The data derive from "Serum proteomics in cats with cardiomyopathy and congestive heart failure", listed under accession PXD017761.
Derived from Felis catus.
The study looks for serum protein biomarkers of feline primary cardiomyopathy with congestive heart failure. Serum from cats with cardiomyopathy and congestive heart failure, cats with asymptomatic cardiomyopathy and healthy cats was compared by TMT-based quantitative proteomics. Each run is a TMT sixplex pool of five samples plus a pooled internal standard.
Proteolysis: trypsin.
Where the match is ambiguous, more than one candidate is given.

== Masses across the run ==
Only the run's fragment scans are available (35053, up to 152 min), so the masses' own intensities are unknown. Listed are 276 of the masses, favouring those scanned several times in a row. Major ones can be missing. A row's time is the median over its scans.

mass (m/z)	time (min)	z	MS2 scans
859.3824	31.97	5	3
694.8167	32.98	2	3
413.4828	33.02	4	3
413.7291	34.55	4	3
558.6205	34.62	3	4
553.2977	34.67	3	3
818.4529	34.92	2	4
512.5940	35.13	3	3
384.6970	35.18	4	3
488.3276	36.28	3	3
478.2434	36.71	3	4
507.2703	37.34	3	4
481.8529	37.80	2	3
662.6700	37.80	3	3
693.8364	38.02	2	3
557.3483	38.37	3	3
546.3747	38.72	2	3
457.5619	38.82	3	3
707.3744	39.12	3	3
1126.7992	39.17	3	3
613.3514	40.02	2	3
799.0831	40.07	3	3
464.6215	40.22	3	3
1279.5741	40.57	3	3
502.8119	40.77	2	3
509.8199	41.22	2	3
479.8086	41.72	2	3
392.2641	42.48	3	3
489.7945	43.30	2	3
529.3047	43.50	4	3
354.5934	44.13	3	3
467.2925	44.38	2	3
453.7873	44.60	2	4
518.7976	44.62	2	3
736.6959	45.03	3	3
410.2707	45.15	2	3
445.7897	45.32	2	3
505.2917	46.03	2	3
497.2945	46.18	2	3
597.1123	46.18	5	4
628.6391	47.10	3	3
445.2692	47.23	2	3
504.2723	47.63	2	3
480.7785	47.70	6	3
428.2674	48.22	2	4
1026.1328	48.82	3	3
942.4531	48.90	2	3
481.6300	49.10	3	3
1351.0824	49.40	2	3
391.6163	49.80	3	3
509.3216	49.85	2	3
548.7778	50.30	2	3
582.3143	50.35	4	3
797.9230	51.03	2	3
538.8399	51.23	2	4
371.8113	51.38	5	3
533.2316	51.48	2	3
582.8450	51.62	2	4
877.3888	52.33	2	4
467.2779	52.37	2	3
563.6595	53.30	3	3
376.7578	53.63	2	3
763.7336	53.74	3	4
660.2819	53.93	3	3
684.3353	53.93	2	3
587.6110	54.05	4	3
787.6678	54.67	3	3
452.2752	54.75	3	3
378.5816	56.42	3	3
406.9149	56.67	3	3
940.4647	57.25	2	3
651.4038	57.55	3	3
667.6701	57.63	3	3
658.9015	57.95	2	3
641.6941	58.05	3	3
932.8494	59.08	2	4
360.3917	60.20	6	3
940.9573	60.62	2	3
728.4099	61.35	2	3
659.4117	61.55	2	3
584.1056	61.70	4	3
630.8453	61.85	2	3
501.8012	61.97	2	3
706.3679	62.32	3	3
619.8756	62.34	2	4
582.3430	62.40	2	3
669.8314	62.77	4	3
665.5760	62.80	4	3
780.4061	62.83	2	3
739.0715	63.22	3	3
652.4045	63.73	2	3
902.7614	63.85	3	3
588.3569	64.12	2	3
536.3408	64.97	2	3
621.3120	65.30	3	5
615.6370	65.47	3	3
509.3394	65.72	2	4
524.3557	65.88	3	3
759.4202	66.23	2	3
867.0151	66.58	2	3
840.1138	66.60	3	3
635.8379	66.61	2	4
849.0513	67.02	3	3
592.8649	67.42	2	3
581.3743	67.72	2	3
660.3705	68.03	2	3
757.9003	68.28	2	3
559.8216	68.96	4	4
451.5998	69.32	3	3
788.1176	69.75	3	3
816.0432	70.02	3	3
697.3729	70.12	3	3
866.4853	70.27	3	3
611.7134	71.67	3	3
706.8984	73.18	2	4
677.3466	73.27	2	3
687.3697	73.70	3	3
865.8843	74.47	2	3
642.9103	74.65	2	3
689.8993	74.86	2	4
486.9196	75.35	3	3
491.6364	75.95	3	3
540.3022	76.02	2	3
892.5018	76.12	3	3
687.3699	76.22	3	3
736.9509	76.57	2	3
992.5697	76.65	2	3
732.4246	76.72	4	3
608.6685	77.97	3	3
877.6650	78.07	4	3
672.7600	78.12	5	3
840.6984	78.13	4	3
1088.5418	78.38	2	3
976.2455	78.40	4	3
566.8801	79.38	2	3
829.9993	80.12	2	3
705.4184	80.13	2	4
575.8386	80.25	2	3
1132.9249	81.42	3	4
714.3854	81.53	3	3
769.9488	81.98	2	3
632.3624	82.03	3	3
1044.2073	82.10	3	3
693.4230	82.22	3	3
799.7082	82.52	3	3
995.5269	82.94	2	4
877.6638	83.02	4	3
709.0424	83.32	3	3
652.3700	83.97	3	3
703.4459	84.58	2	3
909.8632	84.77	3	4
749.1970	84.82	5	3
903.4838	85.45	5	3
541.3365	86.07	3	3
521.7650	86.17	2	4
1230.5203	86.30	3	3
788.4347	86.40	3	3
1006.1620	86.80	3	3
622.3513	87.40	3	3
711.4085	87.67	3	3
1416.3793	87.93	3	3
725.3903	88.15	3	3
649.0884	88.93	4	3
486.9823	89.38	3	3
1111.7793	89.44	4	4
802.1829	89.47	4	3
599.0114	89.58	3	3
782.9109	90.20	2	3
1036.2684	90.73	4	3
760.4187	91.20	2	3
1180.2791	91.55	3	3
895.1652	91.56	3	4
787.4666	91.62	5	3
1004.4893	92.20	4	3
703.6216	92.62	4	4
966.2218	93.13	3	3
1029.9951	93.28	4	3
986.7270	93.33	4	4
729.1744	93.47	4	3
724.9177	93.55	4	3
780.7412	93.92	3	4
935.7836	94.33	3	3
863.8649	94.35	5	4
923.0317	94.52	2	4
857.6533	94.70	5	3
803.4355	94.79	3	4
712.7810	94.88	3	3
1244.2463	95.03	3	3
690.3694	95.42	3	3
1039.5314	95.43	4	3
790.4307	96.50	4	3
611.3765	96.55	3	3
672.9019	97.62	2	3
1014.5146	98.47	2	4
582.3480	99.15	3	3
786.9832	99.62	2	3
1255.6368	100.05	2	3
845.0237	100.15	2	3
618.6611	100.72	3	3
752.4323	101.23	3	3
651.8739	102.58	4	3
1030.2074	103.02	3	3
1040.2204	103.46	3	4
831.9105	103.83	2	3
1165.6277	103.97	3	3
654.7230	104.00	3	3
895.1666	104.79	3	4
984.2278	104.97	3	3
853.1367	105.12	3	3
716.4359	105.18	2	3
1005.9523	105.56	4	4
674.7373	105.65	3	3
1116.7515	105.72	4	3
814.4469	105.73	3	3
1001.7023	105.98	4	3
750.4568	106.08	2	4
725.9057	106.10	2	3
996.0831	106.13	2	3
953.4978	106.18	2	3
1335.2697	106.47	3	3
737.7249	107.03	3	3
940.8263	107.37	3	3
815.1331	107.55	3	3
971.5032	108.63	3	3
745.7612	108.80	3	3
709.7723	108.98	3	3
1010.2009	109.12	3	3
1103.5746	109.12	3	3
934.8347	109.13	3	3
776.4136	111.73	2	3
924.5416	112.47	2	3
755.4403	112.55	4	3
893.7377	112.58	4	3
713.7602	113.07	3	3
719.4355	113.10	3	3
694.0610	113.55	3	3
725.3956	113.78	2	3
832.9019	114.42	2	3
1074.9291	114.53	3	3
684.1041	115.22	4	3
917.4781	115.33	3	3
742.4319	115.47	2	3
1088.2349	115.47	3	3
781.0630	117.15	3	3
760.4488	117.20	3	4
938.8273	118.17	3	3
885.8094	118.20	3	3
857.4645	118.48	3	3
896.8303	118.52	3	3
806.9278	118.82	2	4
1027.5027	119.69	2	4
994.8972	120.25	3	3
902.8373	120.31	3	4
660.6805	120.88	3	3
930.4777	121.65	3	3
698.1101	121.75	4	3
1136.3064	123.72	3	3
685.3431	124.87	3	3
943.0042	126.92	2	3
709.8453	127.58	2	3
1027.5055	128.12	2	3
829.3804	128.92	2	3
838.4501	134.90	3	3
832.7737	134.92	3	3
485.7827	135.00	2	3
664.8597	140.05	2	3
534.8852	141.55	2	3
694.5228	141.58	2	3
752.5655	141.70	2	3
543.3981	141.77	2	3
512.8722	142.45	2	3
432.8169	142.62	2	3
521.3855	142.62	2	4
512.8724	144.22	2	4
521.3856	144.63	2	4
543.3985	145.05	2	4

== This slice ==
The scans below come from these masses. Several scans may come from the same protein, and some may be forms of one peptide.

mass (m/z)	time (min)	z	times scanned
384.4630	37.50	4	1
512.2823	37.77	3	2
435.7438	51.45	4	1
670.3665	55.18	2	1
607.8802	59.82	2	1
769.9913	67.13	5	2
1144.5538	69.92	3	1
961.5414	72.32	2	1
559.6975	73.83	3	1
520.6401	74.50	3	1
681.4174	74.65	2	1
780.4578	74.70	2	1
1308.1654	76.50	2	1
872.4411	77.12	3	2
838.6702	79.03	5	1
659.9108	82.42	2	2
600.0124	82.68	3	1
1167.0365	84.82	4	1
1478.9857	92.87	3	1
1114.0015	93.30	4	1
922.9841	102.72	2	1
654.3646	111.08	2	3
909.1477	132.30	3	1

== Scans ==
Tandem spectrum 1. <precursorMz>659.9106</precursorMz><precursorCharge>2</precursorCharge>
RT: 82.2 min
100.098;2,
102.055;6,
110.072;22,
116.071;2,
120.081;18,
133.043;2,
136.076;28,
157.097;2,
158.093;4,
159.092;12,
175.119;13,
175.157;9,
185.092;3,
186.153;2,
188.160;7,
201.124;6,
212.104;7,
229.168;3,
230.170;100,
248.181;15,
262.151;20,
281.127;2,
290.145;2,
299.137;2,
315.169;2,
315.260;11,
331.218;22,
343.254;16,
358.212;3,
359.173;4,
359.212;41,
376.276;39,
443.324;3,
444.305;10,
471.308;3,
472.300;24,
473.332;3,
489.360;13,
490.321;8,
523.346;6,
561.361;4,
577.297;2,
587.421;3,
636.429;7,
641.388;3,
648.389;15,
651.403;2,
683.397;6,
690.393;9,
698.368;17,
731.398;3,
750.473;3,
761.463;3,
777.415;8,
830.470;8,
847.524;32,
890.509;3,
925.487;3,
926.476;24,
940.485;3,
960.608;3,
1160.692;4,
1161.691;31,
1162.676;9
Fragment matches:
- y1 +K(+229.16), 376.276
- y2 +L, 489.360
- y3 +F, 636.429
- y4 +N, 750.473
- y5 +P, 847.524
- y6 +L, 960.608
- b1 +(+229.16)-E, 359.212
- b2 +L, 472.300
- b4 +PN, 683.397
- b5 +F, 830.470
- a1, 331.218
- a2, 444.305
- p-NH3++, 651.403
- internal PNF, 359.173
- imm. E, 102.055
- imm. F, 120.081
- tag ion, 230.170
Call: (+229.16)-ELPNFLK(+229.16)
Certainty: very strong
Not ruled out: n/a
From: Protein S100-A9 (A0ABI7X6K8)

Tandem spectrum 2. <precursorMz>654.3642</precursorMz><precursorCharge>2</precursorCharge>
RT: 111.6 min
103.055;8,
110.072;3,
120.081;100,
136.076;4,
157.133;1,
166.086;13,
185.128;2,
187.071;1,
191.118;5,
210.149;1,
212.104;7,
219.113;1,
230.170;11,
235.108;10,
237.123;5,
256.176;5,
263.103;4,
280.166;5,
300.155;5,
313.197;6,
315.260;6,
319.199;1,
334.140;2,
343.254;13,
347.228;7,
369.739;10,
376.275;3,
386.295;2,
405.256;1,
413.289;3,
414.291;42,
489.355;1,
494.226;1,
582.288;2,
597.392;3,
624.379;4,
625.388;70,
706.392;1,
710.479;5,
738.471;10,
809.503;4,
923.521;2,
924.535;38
Fragment matches:
- y1 +F, 166.086
- y2 +A, 237.123
- b1 +(+229.16)-I, 343.254
- b2 +A, 414.291
- b4 +PN, 625.388
- b5 +L, 738.471
- b6 +A, 809.503
- b7 +D, 924.535
- y2-H2O, 219.113
- a1, 315.260
- a2, 386.295
- a4, 597.392
- a5, 710.479
- internal LA-CO, 157.133
- internal LA, 185.128
- internal AD, 187.071
- internal PN, 212.104
- internal DF-CO, 235.108
- internal DF, 263.103
- internal LAD, 300.155
- internal ADF, 334.140
- imm. F, 120.081
- tag ion, 230.170
Call: (+229.16)-IAPNLADFAF
Certainty: very strong
Not ruled out: n/a
From: Serpin domain-containing protein (SERPINA4, A0ABI7Y024)

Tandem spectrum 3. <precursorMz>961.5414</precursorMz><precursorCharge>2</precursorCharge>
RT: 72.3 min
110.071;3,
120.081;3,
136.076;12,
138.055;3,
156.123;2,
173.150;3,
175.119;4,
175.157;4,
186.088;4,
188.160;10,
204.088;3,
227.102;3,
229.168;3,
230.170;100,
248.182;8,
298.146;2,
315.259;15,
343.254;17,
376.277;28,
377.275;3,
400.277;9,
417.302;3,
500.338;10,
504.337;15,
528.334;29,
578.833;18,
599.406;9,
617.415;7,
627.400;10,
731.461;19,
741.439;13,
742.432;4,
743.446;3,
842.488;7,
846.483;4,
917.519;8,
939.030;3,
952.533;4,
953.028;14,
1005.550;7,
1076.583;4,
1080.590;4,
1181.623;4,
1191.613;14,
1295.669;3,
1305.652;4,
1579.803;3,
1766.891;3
Fragment matches:
- y1 +K(+229.16), 376.277
- y2 +Q, 504.337
- y3 +L, 617.415
- y4 +N, 731.461
- y5 +D, 846.483
- y6 +A, 917.519
- y7 +Y, 1080.590
- y8 +T, 1181.623
- y9 +N, 1295.669
- y12 +GQV, 1579.803
- b1 +(+229.16)-L, 343.254
- b2 +G, 400.277
- b3 +Q, 528.334
- b4 +V, 627.400
- b5 +N, 741.439
- b6 +T, 842.488
- b7 +Y, 1005.550
- b8 +A, 1076.583
- b9 +D, 1191.613
- b10 +N, 1305.652
- y3-H2O, 599.406
- a1, 315.259
- a3, 500.338
- p-H2O++, 952.533
- p-NH3++, 953.028
- internal GQ, 186.088
- imm. Y, 136.076
- tag ion, 230.170
Call: (+229.16)-LGQVNTYADNLQK(+229.16)
Certainty: very strong
Not ruled out: n/a
From: Apolipoprotein A-IV (APOA4, M3W955)

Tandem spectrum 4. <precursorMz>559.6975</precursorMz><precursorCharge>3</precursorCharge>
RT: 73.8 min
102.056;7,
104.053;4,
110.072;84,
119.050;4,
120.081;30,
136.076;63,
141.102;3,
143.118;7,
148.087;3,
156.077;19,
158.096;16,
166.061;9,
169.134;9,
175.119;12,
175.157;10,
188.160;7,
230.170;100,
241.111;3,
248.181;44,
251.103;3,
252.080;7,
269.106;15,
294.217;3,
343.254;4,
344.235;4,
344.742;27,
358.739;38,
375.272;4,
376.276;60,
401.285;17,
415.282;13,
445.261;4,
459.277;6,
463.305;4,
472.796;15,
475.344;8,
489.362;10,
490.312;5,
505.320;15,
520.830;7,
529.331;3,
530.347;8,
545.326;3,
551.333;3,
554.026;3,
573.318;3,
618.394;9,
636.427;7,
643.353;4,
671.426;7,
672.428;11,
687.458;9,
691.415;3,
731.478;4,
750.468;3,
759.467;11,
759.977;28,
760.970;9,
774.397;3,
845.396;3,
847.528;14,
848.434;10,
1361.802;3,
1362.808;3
Fragment matches:
- y1 +K(+229.16), 376.276
- y2 +L, 489.362
- y3 +F, 636.427
- y4 +N, 750.468
- y5 +P, 847.528
- y7++ +EL, 545.326
- b1++ +(+229.16)-K(+229.16), 294.217
- b2++ +E, 358.739
- b3++ +L, 415.282
- b5++ +PN, 520.830
- imm. E, 102.056
- imm. F, 120.081
- tag ion, 230.170
Call: (+229.16)-K(+229.16)ELPNFLK(+229.16) as its M+1 isotope
Certainty: very strong
Not ruled out: n/a
From: Protein S100-A9 (A0ABI7X6K8)

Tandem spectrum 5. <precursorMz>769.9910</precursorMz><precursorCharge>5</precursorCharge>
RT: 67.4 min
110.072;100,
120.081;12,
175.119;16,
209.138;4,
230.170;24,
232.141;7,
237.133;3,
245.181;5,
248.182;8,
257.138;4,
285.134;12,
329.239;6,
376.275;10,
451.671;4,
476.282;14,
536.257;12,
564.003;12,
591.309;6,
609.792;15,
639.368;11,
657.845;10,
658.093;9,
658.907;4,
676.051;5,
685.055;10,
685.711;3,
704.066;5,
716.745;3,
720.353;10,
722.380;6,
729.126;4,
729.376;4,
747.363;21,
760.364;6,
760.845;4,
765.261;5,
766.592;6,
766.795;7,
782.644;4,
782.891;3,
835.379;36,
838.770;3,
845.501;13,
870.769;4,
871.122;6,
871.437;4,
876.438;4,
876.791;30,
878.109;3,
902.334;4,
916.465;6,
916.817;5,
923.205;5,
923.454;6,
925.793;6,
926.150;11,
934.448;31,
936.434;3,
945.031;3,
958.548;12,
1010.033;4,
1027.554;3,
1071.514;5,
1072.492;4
Fragment matches:
- y1 +R, 175.119
- y4 +TTV, 476.282
- y5 +D, 591.309
- y6 +E, 720.353
- y7 +D, 835.379
- y8 +V, 934.448
- y9 +H, 1071.514
- y9++, 536.257
- y10++ +F, 609.792
- b8++, 845.501
- b8+++, 564.003
- b10++ +PE, 958.548
- b10+++, 639.368
- b11+++ +H, 685.055
- b16+++, 876.791
- p-NH3^5, 766.592
- internal HV-CO, 209.138
- internal HV, 237.133
- internal FH-CO, 257.138
- internal FH, 285.134
- imm. H, 110.072
- imm. F, 120.081
- tag ion, 230.170
- p-NH3^5 isotope, 766.795
Call: (+229.16)-GK(+229.16)WEK(+229.16)PFEPEHTTEEDFHVDEDTTVR
Certainty: strong
Not ruled out: n/a
From: Serpin domain-containing protein (SERPINA4, A0ABI7Y024)

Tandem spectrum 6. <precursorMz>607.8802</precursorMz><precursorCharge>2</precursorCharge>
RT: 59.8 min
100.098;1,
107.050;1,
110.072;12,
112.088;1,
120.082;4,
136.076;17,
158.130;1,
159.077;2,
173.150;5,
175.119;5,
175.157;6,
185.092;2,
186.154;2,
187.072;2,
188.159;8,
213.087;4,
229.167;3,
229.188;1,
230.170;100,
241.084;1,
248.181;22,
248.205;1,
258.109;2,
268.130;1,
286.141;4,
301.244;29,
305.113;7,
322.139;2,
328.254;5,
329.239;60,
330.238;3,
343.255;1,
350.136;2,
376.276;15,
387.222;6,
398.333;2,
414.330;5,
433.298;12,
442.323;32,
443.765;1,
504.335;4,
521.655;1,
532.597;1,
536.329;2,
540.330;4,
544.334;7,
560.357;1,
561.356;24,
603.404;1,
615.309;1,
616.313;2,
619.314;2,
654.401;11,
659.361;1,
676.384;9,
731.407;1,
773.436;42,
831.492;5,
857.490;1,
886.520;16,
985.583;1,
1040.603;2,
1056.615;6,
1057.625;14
Fragment matches:
- y1 +K(+229.16), 376.276
- y2 +G, 433.298
- y3 +Q, 561.356
- y4 +D, 676.384
- y5 +P, 773.436
- y5++, 387.222
- y6 +L, 886.520
- y6++, 443.765
- b1 +(+229.16)-V, 329.239
- b2 +L, 442.323
- b4 +PD, 654.401
- y3-NH3, 544.334
- y4-NH3, 659.361
- a1, 301.244
- a2, 414.330
- internal PD-CO, 185.092
- internal PD, 213.087
- tag ion, 230.170
Call: (+229.16)-VLPDQGK(+229.16)
Certainty: very strong
Not ruled out: n/a
From: Serpin domain-containing protein (SERPINA4, A0ABI7Y024)

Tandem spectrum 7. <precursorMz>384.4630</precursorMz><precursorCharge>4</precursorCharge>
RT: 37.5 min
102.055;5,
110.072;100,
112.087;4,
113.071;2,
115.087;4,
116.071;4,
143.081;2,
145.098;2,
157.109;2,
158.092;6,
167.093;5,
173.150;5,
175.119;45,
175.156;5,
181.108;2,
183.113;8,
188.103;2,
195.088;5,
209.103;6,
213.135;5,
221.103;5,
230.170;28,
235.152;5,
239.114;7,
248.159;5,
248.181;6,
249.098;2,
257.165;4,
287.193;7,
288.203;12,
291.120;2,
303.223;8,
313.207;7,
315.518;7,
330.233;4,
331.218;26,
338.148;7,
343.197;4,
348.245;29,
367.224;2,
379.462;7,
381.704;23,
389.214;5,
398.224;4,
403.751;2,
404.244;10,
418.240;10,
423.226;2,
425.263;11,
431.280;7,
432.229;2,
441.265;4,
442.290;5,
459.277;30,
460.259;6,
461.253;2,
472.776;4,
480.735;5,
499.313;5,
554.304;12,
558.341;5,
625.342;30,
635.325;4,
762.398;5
Fragment matches:
- y1 +R, 175.119
- y2 +L, 288.203
- y3 +H, 425.263
- y3++, 213.135
- y4 +E, 554.304
- y5 +A, 625.342
- y6 +H, 762.398
- y6++, 381.704
- y7++ +T, 432.229
- b1 +(+229.16)-T, 331.218
- b2 +Q, 459.277
- b3 +V, 558.341
- y1-H2O, 157.109
- y1-NH3, 158.092
- y7-H2O++, 423.226
- y8-NH3++, 480.735
- b2-H2O, 441.265
- a1, 303.223
- a2, 431.280
- internal HA-CO, 181.108
- internal HA, 209.103
- internal TH-H2O, 221.103
- internal TH, 239.114
- internal HAE, 338.148
- imm. E, 102.055
- imm. H, 110.072
- imm. R-NH3, 112.087
- tag ion, 230.170
Call: (+229.16)-TQVNTHAEHLR
Certainty: very strong
Not ruled out: n/a
From: Apolipoprotein A-IV (APOA4, M3W955)

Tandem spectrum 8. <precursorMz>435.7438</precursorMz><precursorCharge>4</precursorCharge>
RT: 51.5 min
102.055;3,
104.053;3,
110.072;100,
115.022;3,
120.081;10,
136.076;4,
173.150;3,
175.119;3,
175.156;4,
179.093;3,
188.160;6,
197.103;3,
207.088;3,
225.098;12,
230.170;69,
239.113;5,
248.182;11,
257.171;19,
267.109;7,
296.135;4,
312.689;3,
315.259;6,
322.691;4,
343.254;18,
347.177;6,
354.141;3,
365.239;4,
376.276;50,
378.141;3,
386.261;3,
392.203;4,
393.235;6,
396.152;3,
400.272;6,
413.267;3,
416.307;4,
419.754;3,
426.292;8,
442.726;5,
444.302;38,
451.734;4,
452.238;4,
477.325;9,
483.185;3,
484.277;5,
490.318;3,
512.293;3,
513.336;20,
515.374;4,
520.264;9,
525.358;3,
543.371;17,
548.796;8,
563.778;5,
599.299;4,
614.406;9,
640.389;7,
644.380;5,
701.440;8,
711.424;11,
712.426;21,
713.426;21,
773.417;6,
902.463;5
Fragment matches:
- y1 +K(+229.16), 376.276
- y2 +H, 513.336
- y2++, 257.171
- y3 +M, 644.380
- y3++, 322.691
- y4 +E, 773.417
- y5 +E, 902.463
- y5++, 451.734
- y6++ +H, 520.264
- y6+++, 347.177
- y7++ +S, 563.778
- y8++ +A, 599.299
- b1 +(+229.16)-L, 343.254
- b2 +T, 444.302
- b3 +V, 543.371
- b4 +A, 614.406
- b5 +S, 701.440
- b6++ +H, 419.754
- b7++ +E, 484.277
- b8++ +E, 548.796
- y5-H2O++, 442.726
- b2-H2O, 426.292
- b3-H2O, 525.358
- a1, 315.259
- a2, 416.307
- a3, 515.374
- internal SH-CO, 197.103
- internal SH-H2O, 207.088
- internal SH, 225.098
- internal HE-CO, 239.113
- internal HE, 267.109
- internal ASH, 296.135
- internal SHE, 354.141
- internal HEE-H2O, 378.141
- internal HEE, 396.152
- internal SHEE, 483.185
- imm. E, 102.055
- imm. M, 104.053
- imm. H, 110.072
- tag ion, 230.170
- y5++ isotope, 452.238
Call: (+229.16)-LTVASHEEMHK(+229.16)
Certainty: very strong
Not ruled out: n/a
From: Protein S100-A9 (A0ABI7X6K8)

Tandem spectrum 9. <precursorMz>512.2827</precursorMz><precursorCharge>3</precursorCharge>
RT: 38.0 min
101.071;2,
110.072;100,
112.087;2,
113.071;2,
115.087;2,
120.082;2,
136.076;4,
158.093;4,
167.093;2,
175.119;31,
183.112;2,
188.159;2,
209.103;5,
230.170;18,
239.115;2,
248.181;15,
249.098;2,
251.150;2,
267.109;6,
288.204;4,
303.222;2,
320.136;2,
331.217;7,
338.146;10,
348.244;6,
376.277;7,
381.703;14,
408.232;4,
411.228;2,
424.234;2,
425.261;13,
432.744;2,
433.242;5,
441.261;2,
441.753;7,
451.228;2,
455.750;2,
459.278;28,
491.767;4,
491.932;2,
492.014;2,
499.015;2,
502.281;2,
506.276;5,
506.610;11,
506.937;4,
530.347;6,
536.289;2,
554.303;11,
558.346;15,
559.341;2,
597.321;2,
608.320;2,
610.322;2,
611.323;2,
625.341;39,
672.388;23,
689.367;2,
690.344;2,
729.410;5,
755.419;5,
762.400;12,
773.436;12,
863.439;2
The same neutral mass as scan 7, at another charge. Shared peaks include scan 7's b3, y1, y2, y3, y4, y5, y6 and y6++.
Fragment matches:
- y1 +R, 175.119
- y2 +L, 288.204
- y3 +H, 425.261
- y4 +E, 554.303
- y5 +A, 625.341
- y6 +H, 762.400
- y6++, 381.703
- y7 +T, 863.439
- b1 +(+229.16)-T, 331.217
- b2 +Q, 459.278
- b3 +V, 558.346
- b4 +N, 672.388
- b5 +T, 773.436
- b6++ +H, 455.750
- y1-NH3, 158.093
- y3-NH3, 408.232
- y4-H2O, 536.289
- y5-NH3, 608.320
- b2-H2O, 441.261
- b5-H2O, 755.419
- a1, 303.222
- a3, 530.347
- p-H2O+++, 506.276
- p-NH3+++, 506.610
- internal HA, 209.103
- internal TH, 239.115
- internal EH-H2O, 249.098
- internal HL, 251.150
- internal EH, 267.109
- internal HAE-H2O, 320.136
- internal HAE, 338.146
- internal AEHL, 451.228
- imm. Q, 101.071
- imm. H, 110.072
- imm. R-NH3, 112.087
- tag ion, 230.170
Call: (+229.16)-TQVNTHAEHLR
Certainty: very strong
Not ruled out: n/a
From: Apolipoprotein A-IV (APOA4, M3W955)

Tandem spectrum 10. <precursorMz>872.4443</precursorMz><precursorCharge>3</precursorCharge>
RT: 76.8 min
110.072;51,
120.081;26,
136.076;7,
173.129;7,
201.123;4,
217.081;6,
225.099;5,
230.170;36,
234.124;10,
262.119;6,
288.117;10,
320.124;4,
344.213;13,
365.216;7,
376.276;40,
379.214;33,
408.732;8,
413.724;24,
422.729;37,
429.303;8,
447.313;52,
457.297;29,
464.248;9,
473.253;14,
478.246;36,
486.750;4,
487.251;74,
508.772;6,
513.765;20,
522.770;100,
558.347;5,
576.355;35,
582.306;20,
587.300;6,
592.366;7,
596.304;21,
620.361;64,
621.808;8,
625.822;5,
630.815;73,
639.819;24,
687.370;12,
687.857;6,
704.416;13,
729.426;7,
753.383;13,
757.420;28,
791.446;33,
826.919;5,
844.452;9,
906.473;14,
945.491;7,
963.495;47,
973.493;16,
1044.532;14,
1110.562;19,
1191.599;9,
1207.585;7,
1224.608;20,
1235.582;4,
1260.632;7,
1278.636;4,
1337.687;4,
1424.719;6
Fragment matches:
- y1 +K(+229.16), 376.276
- y2 +A, 447.313
- y3 +E, 576.355
- y4 +Q, 704.416
- y5 +S, 791.446
- y6 +D, 906.473
- y7 +G, 963.495
- y8 +F, 1110.562
- y9 +N, 1224.608
- y10 +I, 1337.687
- y11 +S, 1424.719
- b1 +(+229.16)-N, 344.213
- b2 +L, 457.297
- b3 +Y, 620.361
- b4 +H, 757.420
- b4++, 379.214
- b5 +S, 844.452
- b5++, 422.729
- b6 +E, 973.493
- b6++, 487.251
- b7 +A, 1044.532
- b7++, 522.770
- b8 +F, 1191.599
- b8++, 596.304
- b9 +S, 1278.636
- b9++, 639.819
- b11++ +IN, 753.383
- b12++ +F, 826.919
- y3-H2O, 558.347
- y7-H2O, 945.491
- y9-NH3, 1207.585
- b5-H2O++, 413.724
- b6-H2O++, 478.246
- b7-H2O++, 513.765
- b8-H2O++, 587.300
- b9-H2O, 1260.632
- b9-H2O++, 630.815
- a2, 429.303
- a3, 592.366
- a4, 729.426
- internal SI-CO, 173.129
- internal SI, 201.123
- internal SE, 217.081
- internal HS, 225.099
- internal NF-CO, 234.124
- internal NF, 262.119
- internal SEA, 288.117
- internal FGD, 320.124
- imm. H, 110.072
- imm. F, 120.081
- imm. Y, 136.076
- tag ion, 230.170
Call: (+229.16)-NLYHSEAFSINFGDSQEAK(+229.16)
Certainty: very strong
Not ruled out: n/a
From: Serpin domain-containing protein (SERPINA4, A0ABI7Y024)

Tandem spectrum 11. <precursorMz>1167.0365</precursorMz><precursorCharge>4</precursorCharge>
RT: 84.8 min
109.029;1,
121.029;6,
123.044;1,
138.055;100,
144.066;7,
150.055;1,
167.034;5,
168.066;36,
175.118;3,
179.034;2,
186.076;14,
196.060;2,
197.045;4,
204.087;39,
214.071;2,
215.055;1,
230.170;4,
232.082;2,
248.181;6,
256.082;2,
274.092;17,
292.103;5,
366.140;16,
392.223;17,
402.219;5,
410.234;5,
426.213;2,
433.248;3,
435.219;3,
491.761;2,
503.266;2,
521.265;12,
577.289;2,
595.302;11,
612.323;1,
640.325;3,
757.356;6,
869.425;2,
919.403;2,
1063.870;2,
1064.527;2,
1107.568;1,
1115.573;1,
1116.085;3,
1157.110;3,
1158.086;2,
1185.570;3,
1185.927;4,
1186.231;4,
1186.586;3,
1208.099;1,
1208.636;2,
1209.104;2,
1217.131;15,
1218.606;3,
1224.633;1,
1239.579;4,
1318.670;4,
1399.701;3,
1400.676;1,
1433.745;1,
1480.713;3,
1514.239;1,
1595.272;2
Fragment matches:
- y1 +R, 175.118
- b2 +(+229.16)-GD, 402.219
- b3 +T, 503.266
- b4 +H, 640.325
- b6 +TQ, 869.425
- b6++, 435.219
- b7++ +I, 491.761
- b9 +LE, 1224.633
- b6-H2O++, 426.213
- b12-H2O, 1433.745
- HexNAc fragment, 138.055
- HexNAc fragment, 144.066
- HexNAc-2H2O, 168.066
- HexNAc-H2O, 186.076
- HexNAc, 204.087
- NeuAc-H2O, 274.092
- NeuAc, 292.103
- HexHexNAc, 366.140
- Y1++, 1217.131
- Y2++, 1318.670
- Y3++, 1399.701
- Y4++, 1480.713
- tag ion, 230.170
Call: (+229.16)-GDTHTQILEGLGFNLTER carrying about 2434 Da of N-glycan of unsettled composition, taking the precursor as the M+1 isotope peak
Certainty: strong
Not ruled out: n/a
From: Serpin domain-containing protein (SERPINA4, A0ABI7Y024)

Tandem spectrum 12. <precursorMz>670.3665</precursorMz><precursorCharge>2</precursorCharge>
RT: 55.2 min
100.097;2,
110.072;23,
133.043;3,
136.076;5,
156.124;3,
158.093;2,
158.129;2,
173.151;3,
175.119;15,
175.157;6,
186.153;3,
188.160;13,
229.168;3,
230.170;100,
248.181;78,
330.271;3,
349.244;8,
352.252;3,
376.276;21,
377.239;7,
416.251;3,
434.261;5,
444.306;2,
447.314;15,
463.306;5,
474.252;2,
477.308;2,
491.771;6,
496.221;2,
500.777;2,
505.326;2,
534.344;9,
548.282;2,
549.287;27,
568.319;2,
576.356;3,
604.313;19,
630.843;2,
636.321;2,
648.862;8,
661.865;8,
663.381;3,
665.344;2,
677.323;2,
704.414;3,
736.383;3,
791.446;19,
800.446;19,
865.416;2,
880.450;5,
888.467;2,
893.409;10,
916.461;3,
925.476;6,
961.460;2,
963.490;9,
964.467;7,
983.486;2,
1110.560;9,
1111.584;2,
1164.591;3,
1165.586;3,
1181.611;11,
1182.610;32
Relative to scan 10, this peptide measures about 1275.59 Da lighter. The peaks in common include scan 10's y1, y2, y3, y4, y5 and y7.
Fragment matches:
- y1 +K(+229.16), 376.276
- y2 +A, 447.314
- y3 +E, 576.356
- y4 +Q, 704.414
- y5 +S, 791.446
- y7 +GD, 963.490
- b1 +(+229.16)-F, 377.239
- b2 +G, 434.261
- b3 +D, 549.287
- b4 +S, 636.321
- y6-H2O, 888.467
- b2-H2O, 416.251
- a1, 349.244
- tag ion, 230.170
Call: (+229.16)-FGDSQEAK(+229.16)
Certainty: very strong
Not ruled out: n/a
From: Serpin domain-containing protein (SERPINA4, A0ABI7Y024)

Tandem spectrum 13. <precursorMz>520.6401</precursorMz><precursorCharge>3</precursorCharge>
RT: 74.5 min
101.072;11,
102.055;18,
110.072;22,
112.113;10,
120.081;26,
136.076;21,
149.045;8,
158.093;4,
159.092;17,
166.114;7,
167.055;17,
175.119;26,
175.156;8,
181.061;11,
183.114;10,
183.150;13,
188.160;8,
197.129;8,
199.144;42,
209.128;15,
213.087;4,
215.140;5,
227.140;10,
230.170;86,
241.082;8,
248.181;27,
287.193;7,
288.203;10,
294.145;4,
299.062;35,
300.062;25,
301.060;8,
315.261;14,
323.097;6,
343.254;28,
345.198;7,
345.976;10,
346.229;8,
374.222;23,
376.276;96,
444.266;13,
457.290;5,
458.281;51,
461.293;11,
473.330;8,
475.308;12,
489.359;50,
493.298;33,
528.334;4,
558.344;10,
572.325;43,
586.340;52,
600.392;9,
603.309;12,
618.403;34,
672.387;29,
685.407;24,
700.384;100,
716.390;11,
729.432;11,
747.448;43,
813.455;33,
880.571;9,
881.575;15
Fragment matches:
- y1 +K(+229.16), 376.276
- y2 +L, 489.359
- y3 +E, 618.403
- y4 +E, 747.448
- y4++, 374.222
- b1 +(+229.16)-I, 343.254
- b2 +D, 458.281
- b3 +Q, 586.340
- b4 +N, 700.384
- y3-H2O, 600.392
- y4-H2O, 729.432
- a1, 315.261
- a3, 558.344
- a4, 672.387
- imm. Q, 101.072
- imm. E, 102.055
- tag ion, 230.170
Call: (+229.16)-IDQNIEELK(+229.16)
Certainty: very strong
Not ruled out: n/a
From: Apolipoprotein A-IV (APOA4, M3W955)

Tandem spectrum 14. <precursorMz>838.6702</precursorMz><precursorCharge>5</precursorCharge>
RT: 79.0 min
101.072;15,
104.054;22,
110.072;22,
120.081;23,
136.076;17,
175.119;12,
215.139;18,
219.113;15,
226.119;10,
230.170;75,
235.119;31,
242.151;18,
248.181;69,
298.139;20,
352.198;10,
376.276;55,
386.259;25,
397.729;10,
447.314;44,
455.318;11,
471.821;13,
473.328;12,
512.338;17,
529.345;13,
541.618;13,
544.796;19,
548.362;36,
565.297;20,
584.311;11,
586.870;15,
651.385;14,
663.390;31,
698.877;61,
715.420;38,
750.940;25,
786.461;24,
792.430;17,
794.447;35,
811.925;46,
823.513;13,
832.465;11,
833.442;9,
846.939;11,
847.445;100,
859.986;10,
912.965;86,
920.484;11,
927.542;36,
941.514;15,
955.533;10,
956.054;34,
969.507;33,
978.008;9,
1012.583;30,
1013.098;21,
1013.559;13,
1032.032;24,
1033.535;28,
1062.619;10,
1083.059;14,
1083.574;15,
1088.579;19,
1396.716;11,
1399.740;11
Fragment matches: none
Call: not identified

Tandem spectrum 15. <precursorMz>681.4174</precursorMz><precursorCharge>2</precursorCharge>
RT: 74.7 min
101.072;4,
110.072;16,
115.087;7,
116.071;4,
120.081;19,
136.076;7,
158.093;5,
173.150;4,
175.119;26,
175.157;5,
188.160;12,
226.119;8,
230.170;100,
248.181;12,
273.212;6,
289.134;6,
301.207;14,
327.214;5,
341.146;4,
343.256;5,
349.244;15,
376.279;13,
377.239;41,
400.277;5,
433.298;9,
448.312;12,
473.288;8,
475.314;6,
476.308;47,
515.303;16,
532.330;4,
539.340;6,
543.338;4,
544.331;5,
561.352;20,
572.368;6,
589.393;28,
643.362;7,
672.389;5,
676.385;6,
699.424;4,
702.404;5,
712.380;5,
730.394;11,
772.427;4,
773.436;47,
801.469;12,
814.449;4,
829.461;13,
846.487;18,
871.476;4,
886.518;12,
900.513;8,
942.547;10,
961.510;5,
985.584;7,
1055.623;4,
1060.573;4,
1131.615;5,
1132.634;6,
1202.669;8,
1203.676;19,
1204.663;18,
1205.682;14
Relative to scan 6, this peptide measures about 147.07 Da heavier. Shared peaks include that scan's y1, y2, y3, y4, y5 and y6. Shifted by that mass: scan 6's b1 to 476.308 (b2 here), b2 to 589.393 (b3 here), b4 to 801.469 (b5 here).
Fragment matches:
- y1 +K(+229.16), 376.279
- y2 +G, 433.298
- y3 +Q, 561.352
- y4 +D, 676.385
- y5 +P, 773.436
- y6 +L, 886.518
- y7 +V, 985.584
- b1 +(+229.16)-F, 377.239
- b2 +V, 476.308
- b3 +L, 589.393
- b5 +PD, 801.469
- y3-NH3, 544.331
- a1, 349.244
- a2, 448.312
- internal PDQ, 341.146
- imm. Q, 101.072
- imm. F, 120.081
- tag ion, 230.170
Call: (+229.16)-FVLPDQGK(+229.16)
Certainty: very strong
Not ruled out: n/a
From: Serpin domain-containing protein (SERPINA4, A0ABI7Y024)

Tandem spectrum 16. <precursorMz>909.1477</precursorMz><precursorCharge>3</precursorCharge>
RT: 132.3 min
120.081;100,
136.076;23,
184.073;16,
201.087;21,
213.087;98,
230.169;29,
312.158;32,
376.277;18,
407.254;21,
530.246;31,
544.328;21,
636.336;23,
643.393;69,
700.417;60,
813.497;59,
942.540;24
Fragment matches:
- y5, 530.246
- b3 +(+229.16)-NSL, 544.328
- b4 +V, 643.393
- b5 +G, 700.417
- b6 +I, 813.497
- b7 +E, 942.540
- y2-H2O, 201.087
- internal PD, 213.087
- imm. F, 120.081
- tag ion, 230.169
Call: (+229.16)-NSLVGIEGANSIFSGFLLFPDVEA
Certainty: strong
Not ruled out: n/a
From: Adiponectin A (ADIA, A0A3B0IPC1)

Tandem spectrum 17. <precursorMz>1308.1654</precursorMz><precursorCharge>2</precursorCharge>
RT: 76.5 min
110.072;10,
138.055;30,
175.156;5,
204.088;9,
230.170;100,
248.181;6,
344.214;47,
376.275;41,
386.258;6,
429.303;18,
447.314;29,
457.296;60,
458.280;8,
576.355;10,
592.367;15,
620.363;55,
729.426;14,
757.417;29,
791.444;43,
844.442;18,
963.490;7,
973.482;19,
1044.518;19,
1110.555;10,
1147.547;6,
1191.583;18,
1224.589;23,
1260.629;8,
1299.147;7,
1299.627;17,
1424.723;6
Same neutral mass as scan 10, in a different charge state and at about the same time. The peaks in common include that scan's y1, y2, y3, y5, y7, y8, y9 and y11.
Fragment matches:
- y1 +K(+229.16), 376.275
- y2 +A, 447.314
- y3 +E, 576.355
- y5 +SQ, 791.444
- y7 +GD, 963.490
- y8 +F, 1110.555
- y9 +N, 1224.589
- y11 +SI, 1424.723
- b1 +(+229.16)-N, 344.214
- b2 +L, 457.296
- b3 +Y, 620.363
- b4 +H, 757.417
- b5 +S, 844.442
- b6 +E, 973.482
- b7 +A, 1044.518
- b8 +F, 1191.583
- b9-H2O, 1260.629
- a2, 429.303
- a3, 592.367
- a4, 729.426
- p-H2O++, 1299.147
- p-NH3++, 1299.627
- imm. H, 110.072
- tag ion, 230.170
Call: (+229.16)-NLYHSEAFSINFGDSQEAK(+229.16)
Certainty: very strong
Not ruled out: n/a
From: Serpin domain-containing protein (SERPINA4, A0ABI7Y024)

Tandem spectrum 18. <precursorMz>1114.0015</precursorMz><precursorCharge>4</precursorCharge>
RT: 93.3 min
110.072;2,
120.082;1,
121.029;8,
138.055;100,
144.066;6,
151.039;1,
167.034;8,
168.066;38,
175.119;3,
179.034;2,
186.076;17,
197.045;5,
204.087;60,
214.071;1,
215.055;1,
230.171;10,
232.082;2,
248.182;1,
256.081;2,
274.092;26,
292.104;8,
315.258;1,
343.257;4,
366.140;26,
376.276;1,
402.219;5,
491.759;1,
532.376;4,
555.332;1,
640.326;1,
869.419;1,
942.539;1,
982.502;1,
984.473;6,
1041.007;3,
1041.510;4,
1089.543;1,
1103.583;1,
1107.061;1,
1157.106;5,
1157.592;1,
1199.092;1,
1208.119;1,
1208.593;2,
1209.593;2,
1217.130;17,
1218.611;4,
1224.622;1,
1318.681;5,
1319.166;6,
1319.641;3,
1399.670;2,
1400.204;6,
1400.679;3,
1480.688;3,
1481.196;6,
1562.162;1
Fragment matches:
- y1 +R, 175.119
- b2 +(+229.16)-GD, 402.219
- b4 +TH, 640.326
- b6 +TQ, 869.419
- b7 +I, 982.502
- b7++, 491.759
- b9 +LE, 1224.622
- HexNAc fragment, 138.055
- HexNAc fragment, 144.066
- HexNAc-2H2O, 168.066
- HexNAc-H2O, 186.076
- HexNAc, 204.087
- HexHexNAc, 366.140
- Y5+++, 1041.510
- Y1++, 1217.130
- Y2++, 1318.681
- Y3++, 1399.670
- imm. H, 110.072
- imm. F, 120.082
- tag ion, 230.171
Call: (+229.16)-GDTHTQILEGLGFNLTER, glycosylated (about 2223 Da of glycan, composition uncertain)
Certainty: strong
Not ruled out: n/a
From: Serpin domain-containing protein (SERPINA4, A0ABI7Y024)

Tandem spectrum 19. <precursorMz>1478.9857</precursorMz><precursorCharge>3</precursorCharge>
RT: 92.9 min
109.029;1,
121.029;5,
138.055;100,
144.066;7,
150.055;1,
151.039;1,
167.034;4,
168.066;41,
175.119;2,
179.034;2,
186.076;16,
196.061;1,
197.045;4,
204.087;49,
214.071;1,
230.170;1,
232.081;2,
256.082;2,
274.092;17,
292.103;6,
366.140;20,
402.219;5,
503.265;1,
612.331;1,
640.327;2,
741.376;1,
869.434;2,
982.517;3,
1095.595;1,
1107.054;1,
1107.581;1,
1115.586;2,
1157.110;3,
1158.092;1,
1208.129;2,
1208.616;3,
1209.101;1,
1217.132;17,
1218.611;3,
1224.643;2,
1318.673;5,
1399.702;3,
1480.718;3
Fragment matches:
- y1 +R, 175.119
- b2 +(+229.16)-GD, 402.219
- b3 +T, 503.265
- b4 +H, 640.327
- b5 +T, 741.376
- b6 +Q, 869.434
- b7 +I, 982.517
- b8 +L, 1095.595
- b9 +E, 1224.643
- a4, 612.331
- HexNAc fragment, 138.055
- HexNAc fragment, 144.066
- HexNAc-2H2O, 168.066
- HexNAc-H2O, 186.076
- HexNAc, 204.087
- NeuAc-H2O, 274.092
- NeuAc, 292.103
- HexHexNAc, 366.140
- Y0++, 1115.586
- Y1++, 1217.132
- Y2++, 1318.673
- Y3++, 1399.702
- Y4++, 1480.718
- tag ion, 230.170
Call: (+229.16)-GDTHTQILEGLGFN(+2204.77)LTER
Certainty: strong
Not ruled out: n/a
From: Serpin domain-containing protein (SERPINA4, A0ABI7Y024)

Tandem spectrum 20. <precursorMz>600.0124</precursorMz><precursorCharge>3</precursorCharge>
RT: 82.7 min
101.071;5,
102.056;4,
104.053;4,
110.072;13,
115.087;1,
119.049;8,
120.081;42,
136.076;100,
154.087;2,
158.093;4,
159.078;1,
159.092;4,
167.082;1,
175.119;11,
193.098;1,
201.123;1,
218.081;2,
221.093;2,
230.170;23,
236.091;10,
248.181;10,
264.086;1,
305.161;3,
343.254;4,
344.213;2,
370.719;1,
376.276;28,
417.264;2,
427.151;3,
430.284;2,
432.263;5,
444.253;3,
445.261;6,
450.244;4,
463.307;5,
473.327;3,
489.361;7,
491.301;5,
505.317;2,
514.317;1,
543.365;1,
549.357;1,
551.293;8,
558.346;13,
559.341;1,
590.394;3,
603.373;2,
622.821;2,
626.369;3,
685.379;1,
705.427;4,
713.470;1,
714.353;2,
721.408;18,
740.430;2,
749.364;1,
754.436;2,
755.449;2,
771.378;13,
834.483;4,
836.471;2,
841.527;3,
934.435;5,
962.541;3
Fragment matches: none
Call: no confident match

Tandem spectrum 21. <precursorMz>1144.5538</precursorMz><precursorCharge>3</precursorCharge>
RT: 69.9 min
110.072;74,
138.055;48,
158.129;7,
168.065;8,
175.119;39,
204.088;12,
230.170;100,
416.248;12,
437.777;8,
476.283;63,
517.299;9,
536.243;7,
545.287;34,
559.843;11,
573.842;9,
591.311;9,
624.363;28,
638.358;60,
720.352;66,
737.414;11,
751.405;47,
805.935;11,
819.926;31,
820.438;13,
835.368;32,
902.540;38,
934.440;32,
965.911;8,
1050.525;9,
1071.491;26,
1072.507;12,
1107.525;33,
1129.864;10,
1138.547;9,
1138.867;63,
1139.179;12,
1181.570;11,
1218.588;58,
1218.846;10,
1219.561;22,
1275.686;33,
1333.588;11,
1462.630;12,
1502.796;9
Compared with scan 5, the neutral mass is about 414.28 Da lighter. The peaks in common include scan 5's y1, y4, y5, y6, y7, y8 and y9. Shifted by that mass, divided by the ion's charge: that scan's b8++ to 638.358 (b6++ here), b10++ to 751.405 (b8++ here).
Fragment matches:
- y1 +R, 175.119
- y4 +TTV, 476.283
- y5 +D, 591.311
- y6 +E, 720.352
- y7 +D, 835.368
- y8 +V, 934.440
- y9 +H, 1071.491
- y9++, 536.243
- y10 +F, 1218.588
- y11 +D, 1333.588
- y12 +E, 1462.630
- y16++, 965.911
- b1 +(+229.16)-W, 416.248
- b2 +E, 545.287
- b3 +K(+229.16), 902.540
- b5++ +PF, 573.842
- b6 +E, 1275.686
- b6++, 638.358
- b8++ +PE, 751.405
- b9++ +H, 819.926
- b14++, 1107.525
- a2, 517.299
- p-H2O+++, 1138.547
- p-NH3+++, 1138.867
- imm. H, 110.072
- tag ion, 230.170
Call: (+229.16)-WEK(+229.16)PFEPEHTTEEDFHVDEDTTVR
Certainty: very strong
Not ruled out: n/a
From: Serpin domain-containing protein (SERPINA4, A0ABI7Y024)

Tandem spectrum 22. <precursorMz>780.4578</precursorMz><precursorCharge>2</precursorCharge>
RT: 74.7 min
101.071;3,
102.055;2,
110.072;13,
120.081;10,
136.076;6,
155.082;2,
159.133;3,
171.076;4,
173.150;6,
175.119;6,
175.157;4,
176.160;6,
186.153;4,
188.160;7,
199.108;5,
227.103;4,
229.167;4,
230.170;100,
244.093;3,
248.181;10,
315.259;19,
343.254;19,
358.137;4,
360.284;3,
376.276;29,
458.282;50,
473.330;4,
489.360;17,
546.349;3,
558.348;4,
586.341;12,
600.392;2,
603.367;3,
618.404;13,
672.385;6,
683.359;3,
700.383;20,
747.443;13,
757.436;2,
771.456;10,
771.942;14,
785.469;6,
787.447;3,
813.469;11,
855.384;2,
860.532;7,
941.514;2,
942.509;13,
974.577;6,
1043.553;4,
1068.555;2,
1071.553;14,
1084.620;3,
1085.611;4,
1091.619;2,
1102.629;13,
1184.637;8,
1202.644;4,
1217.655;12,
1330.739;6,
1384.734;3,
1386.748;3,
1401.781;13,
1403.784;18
Same neutral mass as scan 13, in a different charge state and at about the same time. The peaks in common include scan 13's b1, b2, b3, b4, y1, y2, y3 and y4.
Fragment matches:
- y1 +K(+229.16), 376.276
- y2 +L, 489.360
- y3 +E, 618.404
- y4 +E, 747.443
- y5 +I, 860.532
- y6 +N, 974.577
- y7 +Q, 1102.629
- y8 +D, 1217.655
- b1 +(+229.16)-I, 343.254
- b2 +D, 458.282
- b3 +Q, 586.341
- b4 +N, 700.383
- b5 +I, 813.469
- b6 +E, 942.509
- b7 +E, 1071.553
- b8 +L, 1184.637
- y3-H2O, 600.392
- y7-H2O, 1084.620
- y7-NH3, 1085.611
- b4-NH3, 683.359
- a1, 315.259
- a3, 558.348
- a4, 672.385
- a5, 785.469
- a7, 1043.553
- p-H2O++, 771.456
- p-NH3++, 771.942
- internal DQ, 244.093
- internal DQN, 358.137
- imm. Q, 101.071
- imm. E, 102.055
- tag ion, 230.170
Call: (+229.16)-IDQNIEELK(+229.16)
Certainty: very strong
Not ruled out: n/a
From: Apolipoprotein A-IV (APOA4, M3W955)

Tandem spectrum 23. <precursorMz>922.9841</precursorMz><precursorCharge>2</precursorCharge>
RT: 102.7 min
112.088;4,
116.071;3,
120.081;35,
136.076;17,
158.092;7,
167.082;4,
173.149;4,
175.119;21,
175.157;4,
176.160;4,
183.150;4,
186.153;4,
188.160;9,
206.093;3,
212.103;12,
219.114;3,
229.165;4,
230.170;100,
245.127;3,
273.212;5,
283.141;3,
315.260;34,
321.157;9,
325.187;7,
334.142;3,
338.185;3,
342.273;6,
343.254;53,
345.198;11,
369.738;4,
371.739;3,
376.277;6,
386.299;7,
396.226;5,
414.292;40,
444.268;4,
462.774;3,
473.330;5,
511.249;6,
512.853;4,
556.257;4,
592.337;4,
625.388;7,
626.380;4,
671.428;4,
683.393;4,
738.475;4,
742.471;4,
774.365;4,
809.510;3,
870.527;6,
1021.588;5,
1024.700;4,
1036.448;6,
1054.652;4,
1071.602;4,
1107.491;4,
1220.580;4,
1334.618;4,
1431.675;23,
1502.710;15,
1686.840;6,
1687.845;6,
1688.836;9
Against scan 2, this peptide measures about 537.24 Da heavier. The peaks in common include that scan's b1, b2, b4, b5 and b6. Moved by the same mass: scan 2's y2 to 774.365 (y6 here).
Fragment matches:
- y1 +R, 175.119
- y2 +Y, 338.185
- y4 +SM, 556.257
- y6 +AF, 774.365
- y8 +DF, 1036.448
- y9 +A, 1107.491
- y10 +L, 1220.580
- y11 +N, 1334.618
- y12 +P, 1431.675
- y13 +A, 1502.710
- b1 +(+229.16)-I, 343.254
- b2 +A, 414.292
- b4 +PN, 625.388
- b5 +L, 738.475
- b6 +A, 809.510
- b8 +DF, 1071.602
- y1-NH3, 158.092
- y2-NH3, 321.157
- a1, 315.260
- a2, 386.299
- internal PN, 212.103
- internal FA, 219.114
- internal APN, 283.141
- internal PNL, 325.187
- internal ADF, 334.142
- internal APNL, 396.226
- internal PNLAD, 511.249
- imm. R-NH3, 112.088
- imm. F, 120.081
- imm. Y, 136.076
- tag ion, 230.170
Call: (+229.16)-IAPNLADFAFSMYR
Certainty: very strong
Not ruled out: n/a
From: Serpin domain-containing protein (SERPINA4, A0ABI7Y024)

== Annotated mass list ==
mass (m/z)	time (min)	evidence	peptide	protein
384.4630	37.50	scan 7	(+229.16)-TQVNTHAEHLR	APOA4
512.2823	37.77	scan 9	(+229.16)-TQVNTHAEHLR	APOA4
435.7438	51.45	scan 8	(+229.16)-LTVASHEEMHK(+229.16)	Protein S100-A9 (A0ABI7X6K8)
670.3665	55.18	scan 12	(+229.16)-FGDSQEAK(+229.16)	SERPINA4
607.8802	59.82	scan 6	(+229.16)-VLPDQGK(+229.16)	SERPINA4
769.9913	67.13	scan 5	(+229.16)-GK(+229.16)WEK(+229.16)PFEPEHTTEEDFHVDEDTTVR	SERPINA4
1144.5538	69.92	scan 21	(+229.16)-WEK(+229.16)PFEPEHTTEEDFHVDEDTTVR	SERPINA4
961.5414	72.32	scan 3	(+229.16)-LGQVNTYADNLQK(+229.16)	APOA4
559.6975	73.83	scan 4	(+229.16)-K(+229.16)ELPNFLK(+229.16) as its M+1 isotope	Protein S100-A9 (A0ABI7X6K8)
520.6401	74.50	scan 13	(+229.16)-IDQNIEELK(+229.16)	APOA4
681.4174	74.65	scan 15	(+229.16)-FVLPDQGK(+229.16)	SERPINA4
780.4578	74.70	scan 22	(+229.16)-IDQNIEELK(+229.16)	APOA4
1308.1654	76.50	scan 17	(+229.16)-NLYHSEAFSINFGDSQEAK(+229.16)	SERPINA4
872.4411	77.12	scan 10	(+229.16)-NLYHSEAFSINFGDSQEAK(+229.16)	SERPINA4
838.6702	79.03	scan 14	not assigned	-
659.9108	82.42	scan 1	(+229.16)-ELPNFLK(+229.16)	Protein S100-A9 (A0ABI7X6K8)
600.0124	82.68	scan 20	not assigned	-
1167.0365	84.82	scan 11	(+229.16)-GDTHTQILEGLGFNLTER plus an N-glycan near 2434 Da; its composition is open, taking the precursor as the M+1 isotope peak	SERPINA4
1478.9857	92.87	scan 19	(+229.16)-GDTHTQILEGLGFN(+2204.77)LTER	SERPINA4
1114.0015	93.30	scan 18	(+229.16)-GDTHTQILEGLGFNLTER plus an N-glycan near 2223 Da; its composition is open	SERPINA4
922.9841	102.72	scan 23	(+229.16)-IAPNLADFAFSMYR	SERPINA4
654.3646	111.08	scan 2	(+229.16)-IAPNLADFAF	SERPINA4
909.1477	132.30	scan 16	(+229.16)-NSLVGIEGANSIFSGFLLFPDVEA	ADIA

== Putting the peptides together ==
- Scans 1, 4 and 8: 3 peptides of Protein S100-A9 (A0ABI7X6K8). These scans cover residues 119-126 and 162-172 of its 211 residues.
- Scans 2, 5, 6, 10, 11, 12, 15, 17, 18, 19, 21 and 23: 9 peptides of Serpin domain-containing protein (SERPINA4, A0ABI7Y024). These scans cover residues 117-130, 161-178, 227-245, 283-308 and 343-350 of its 500 residues.
- Scans 3, 7, 9, 13 and 22: 3 peptides of Apolipoprotein A-IV (APOA4, M3W955). These scans cover residues 66-78, 144-154 and 190-198 of its 382 residues.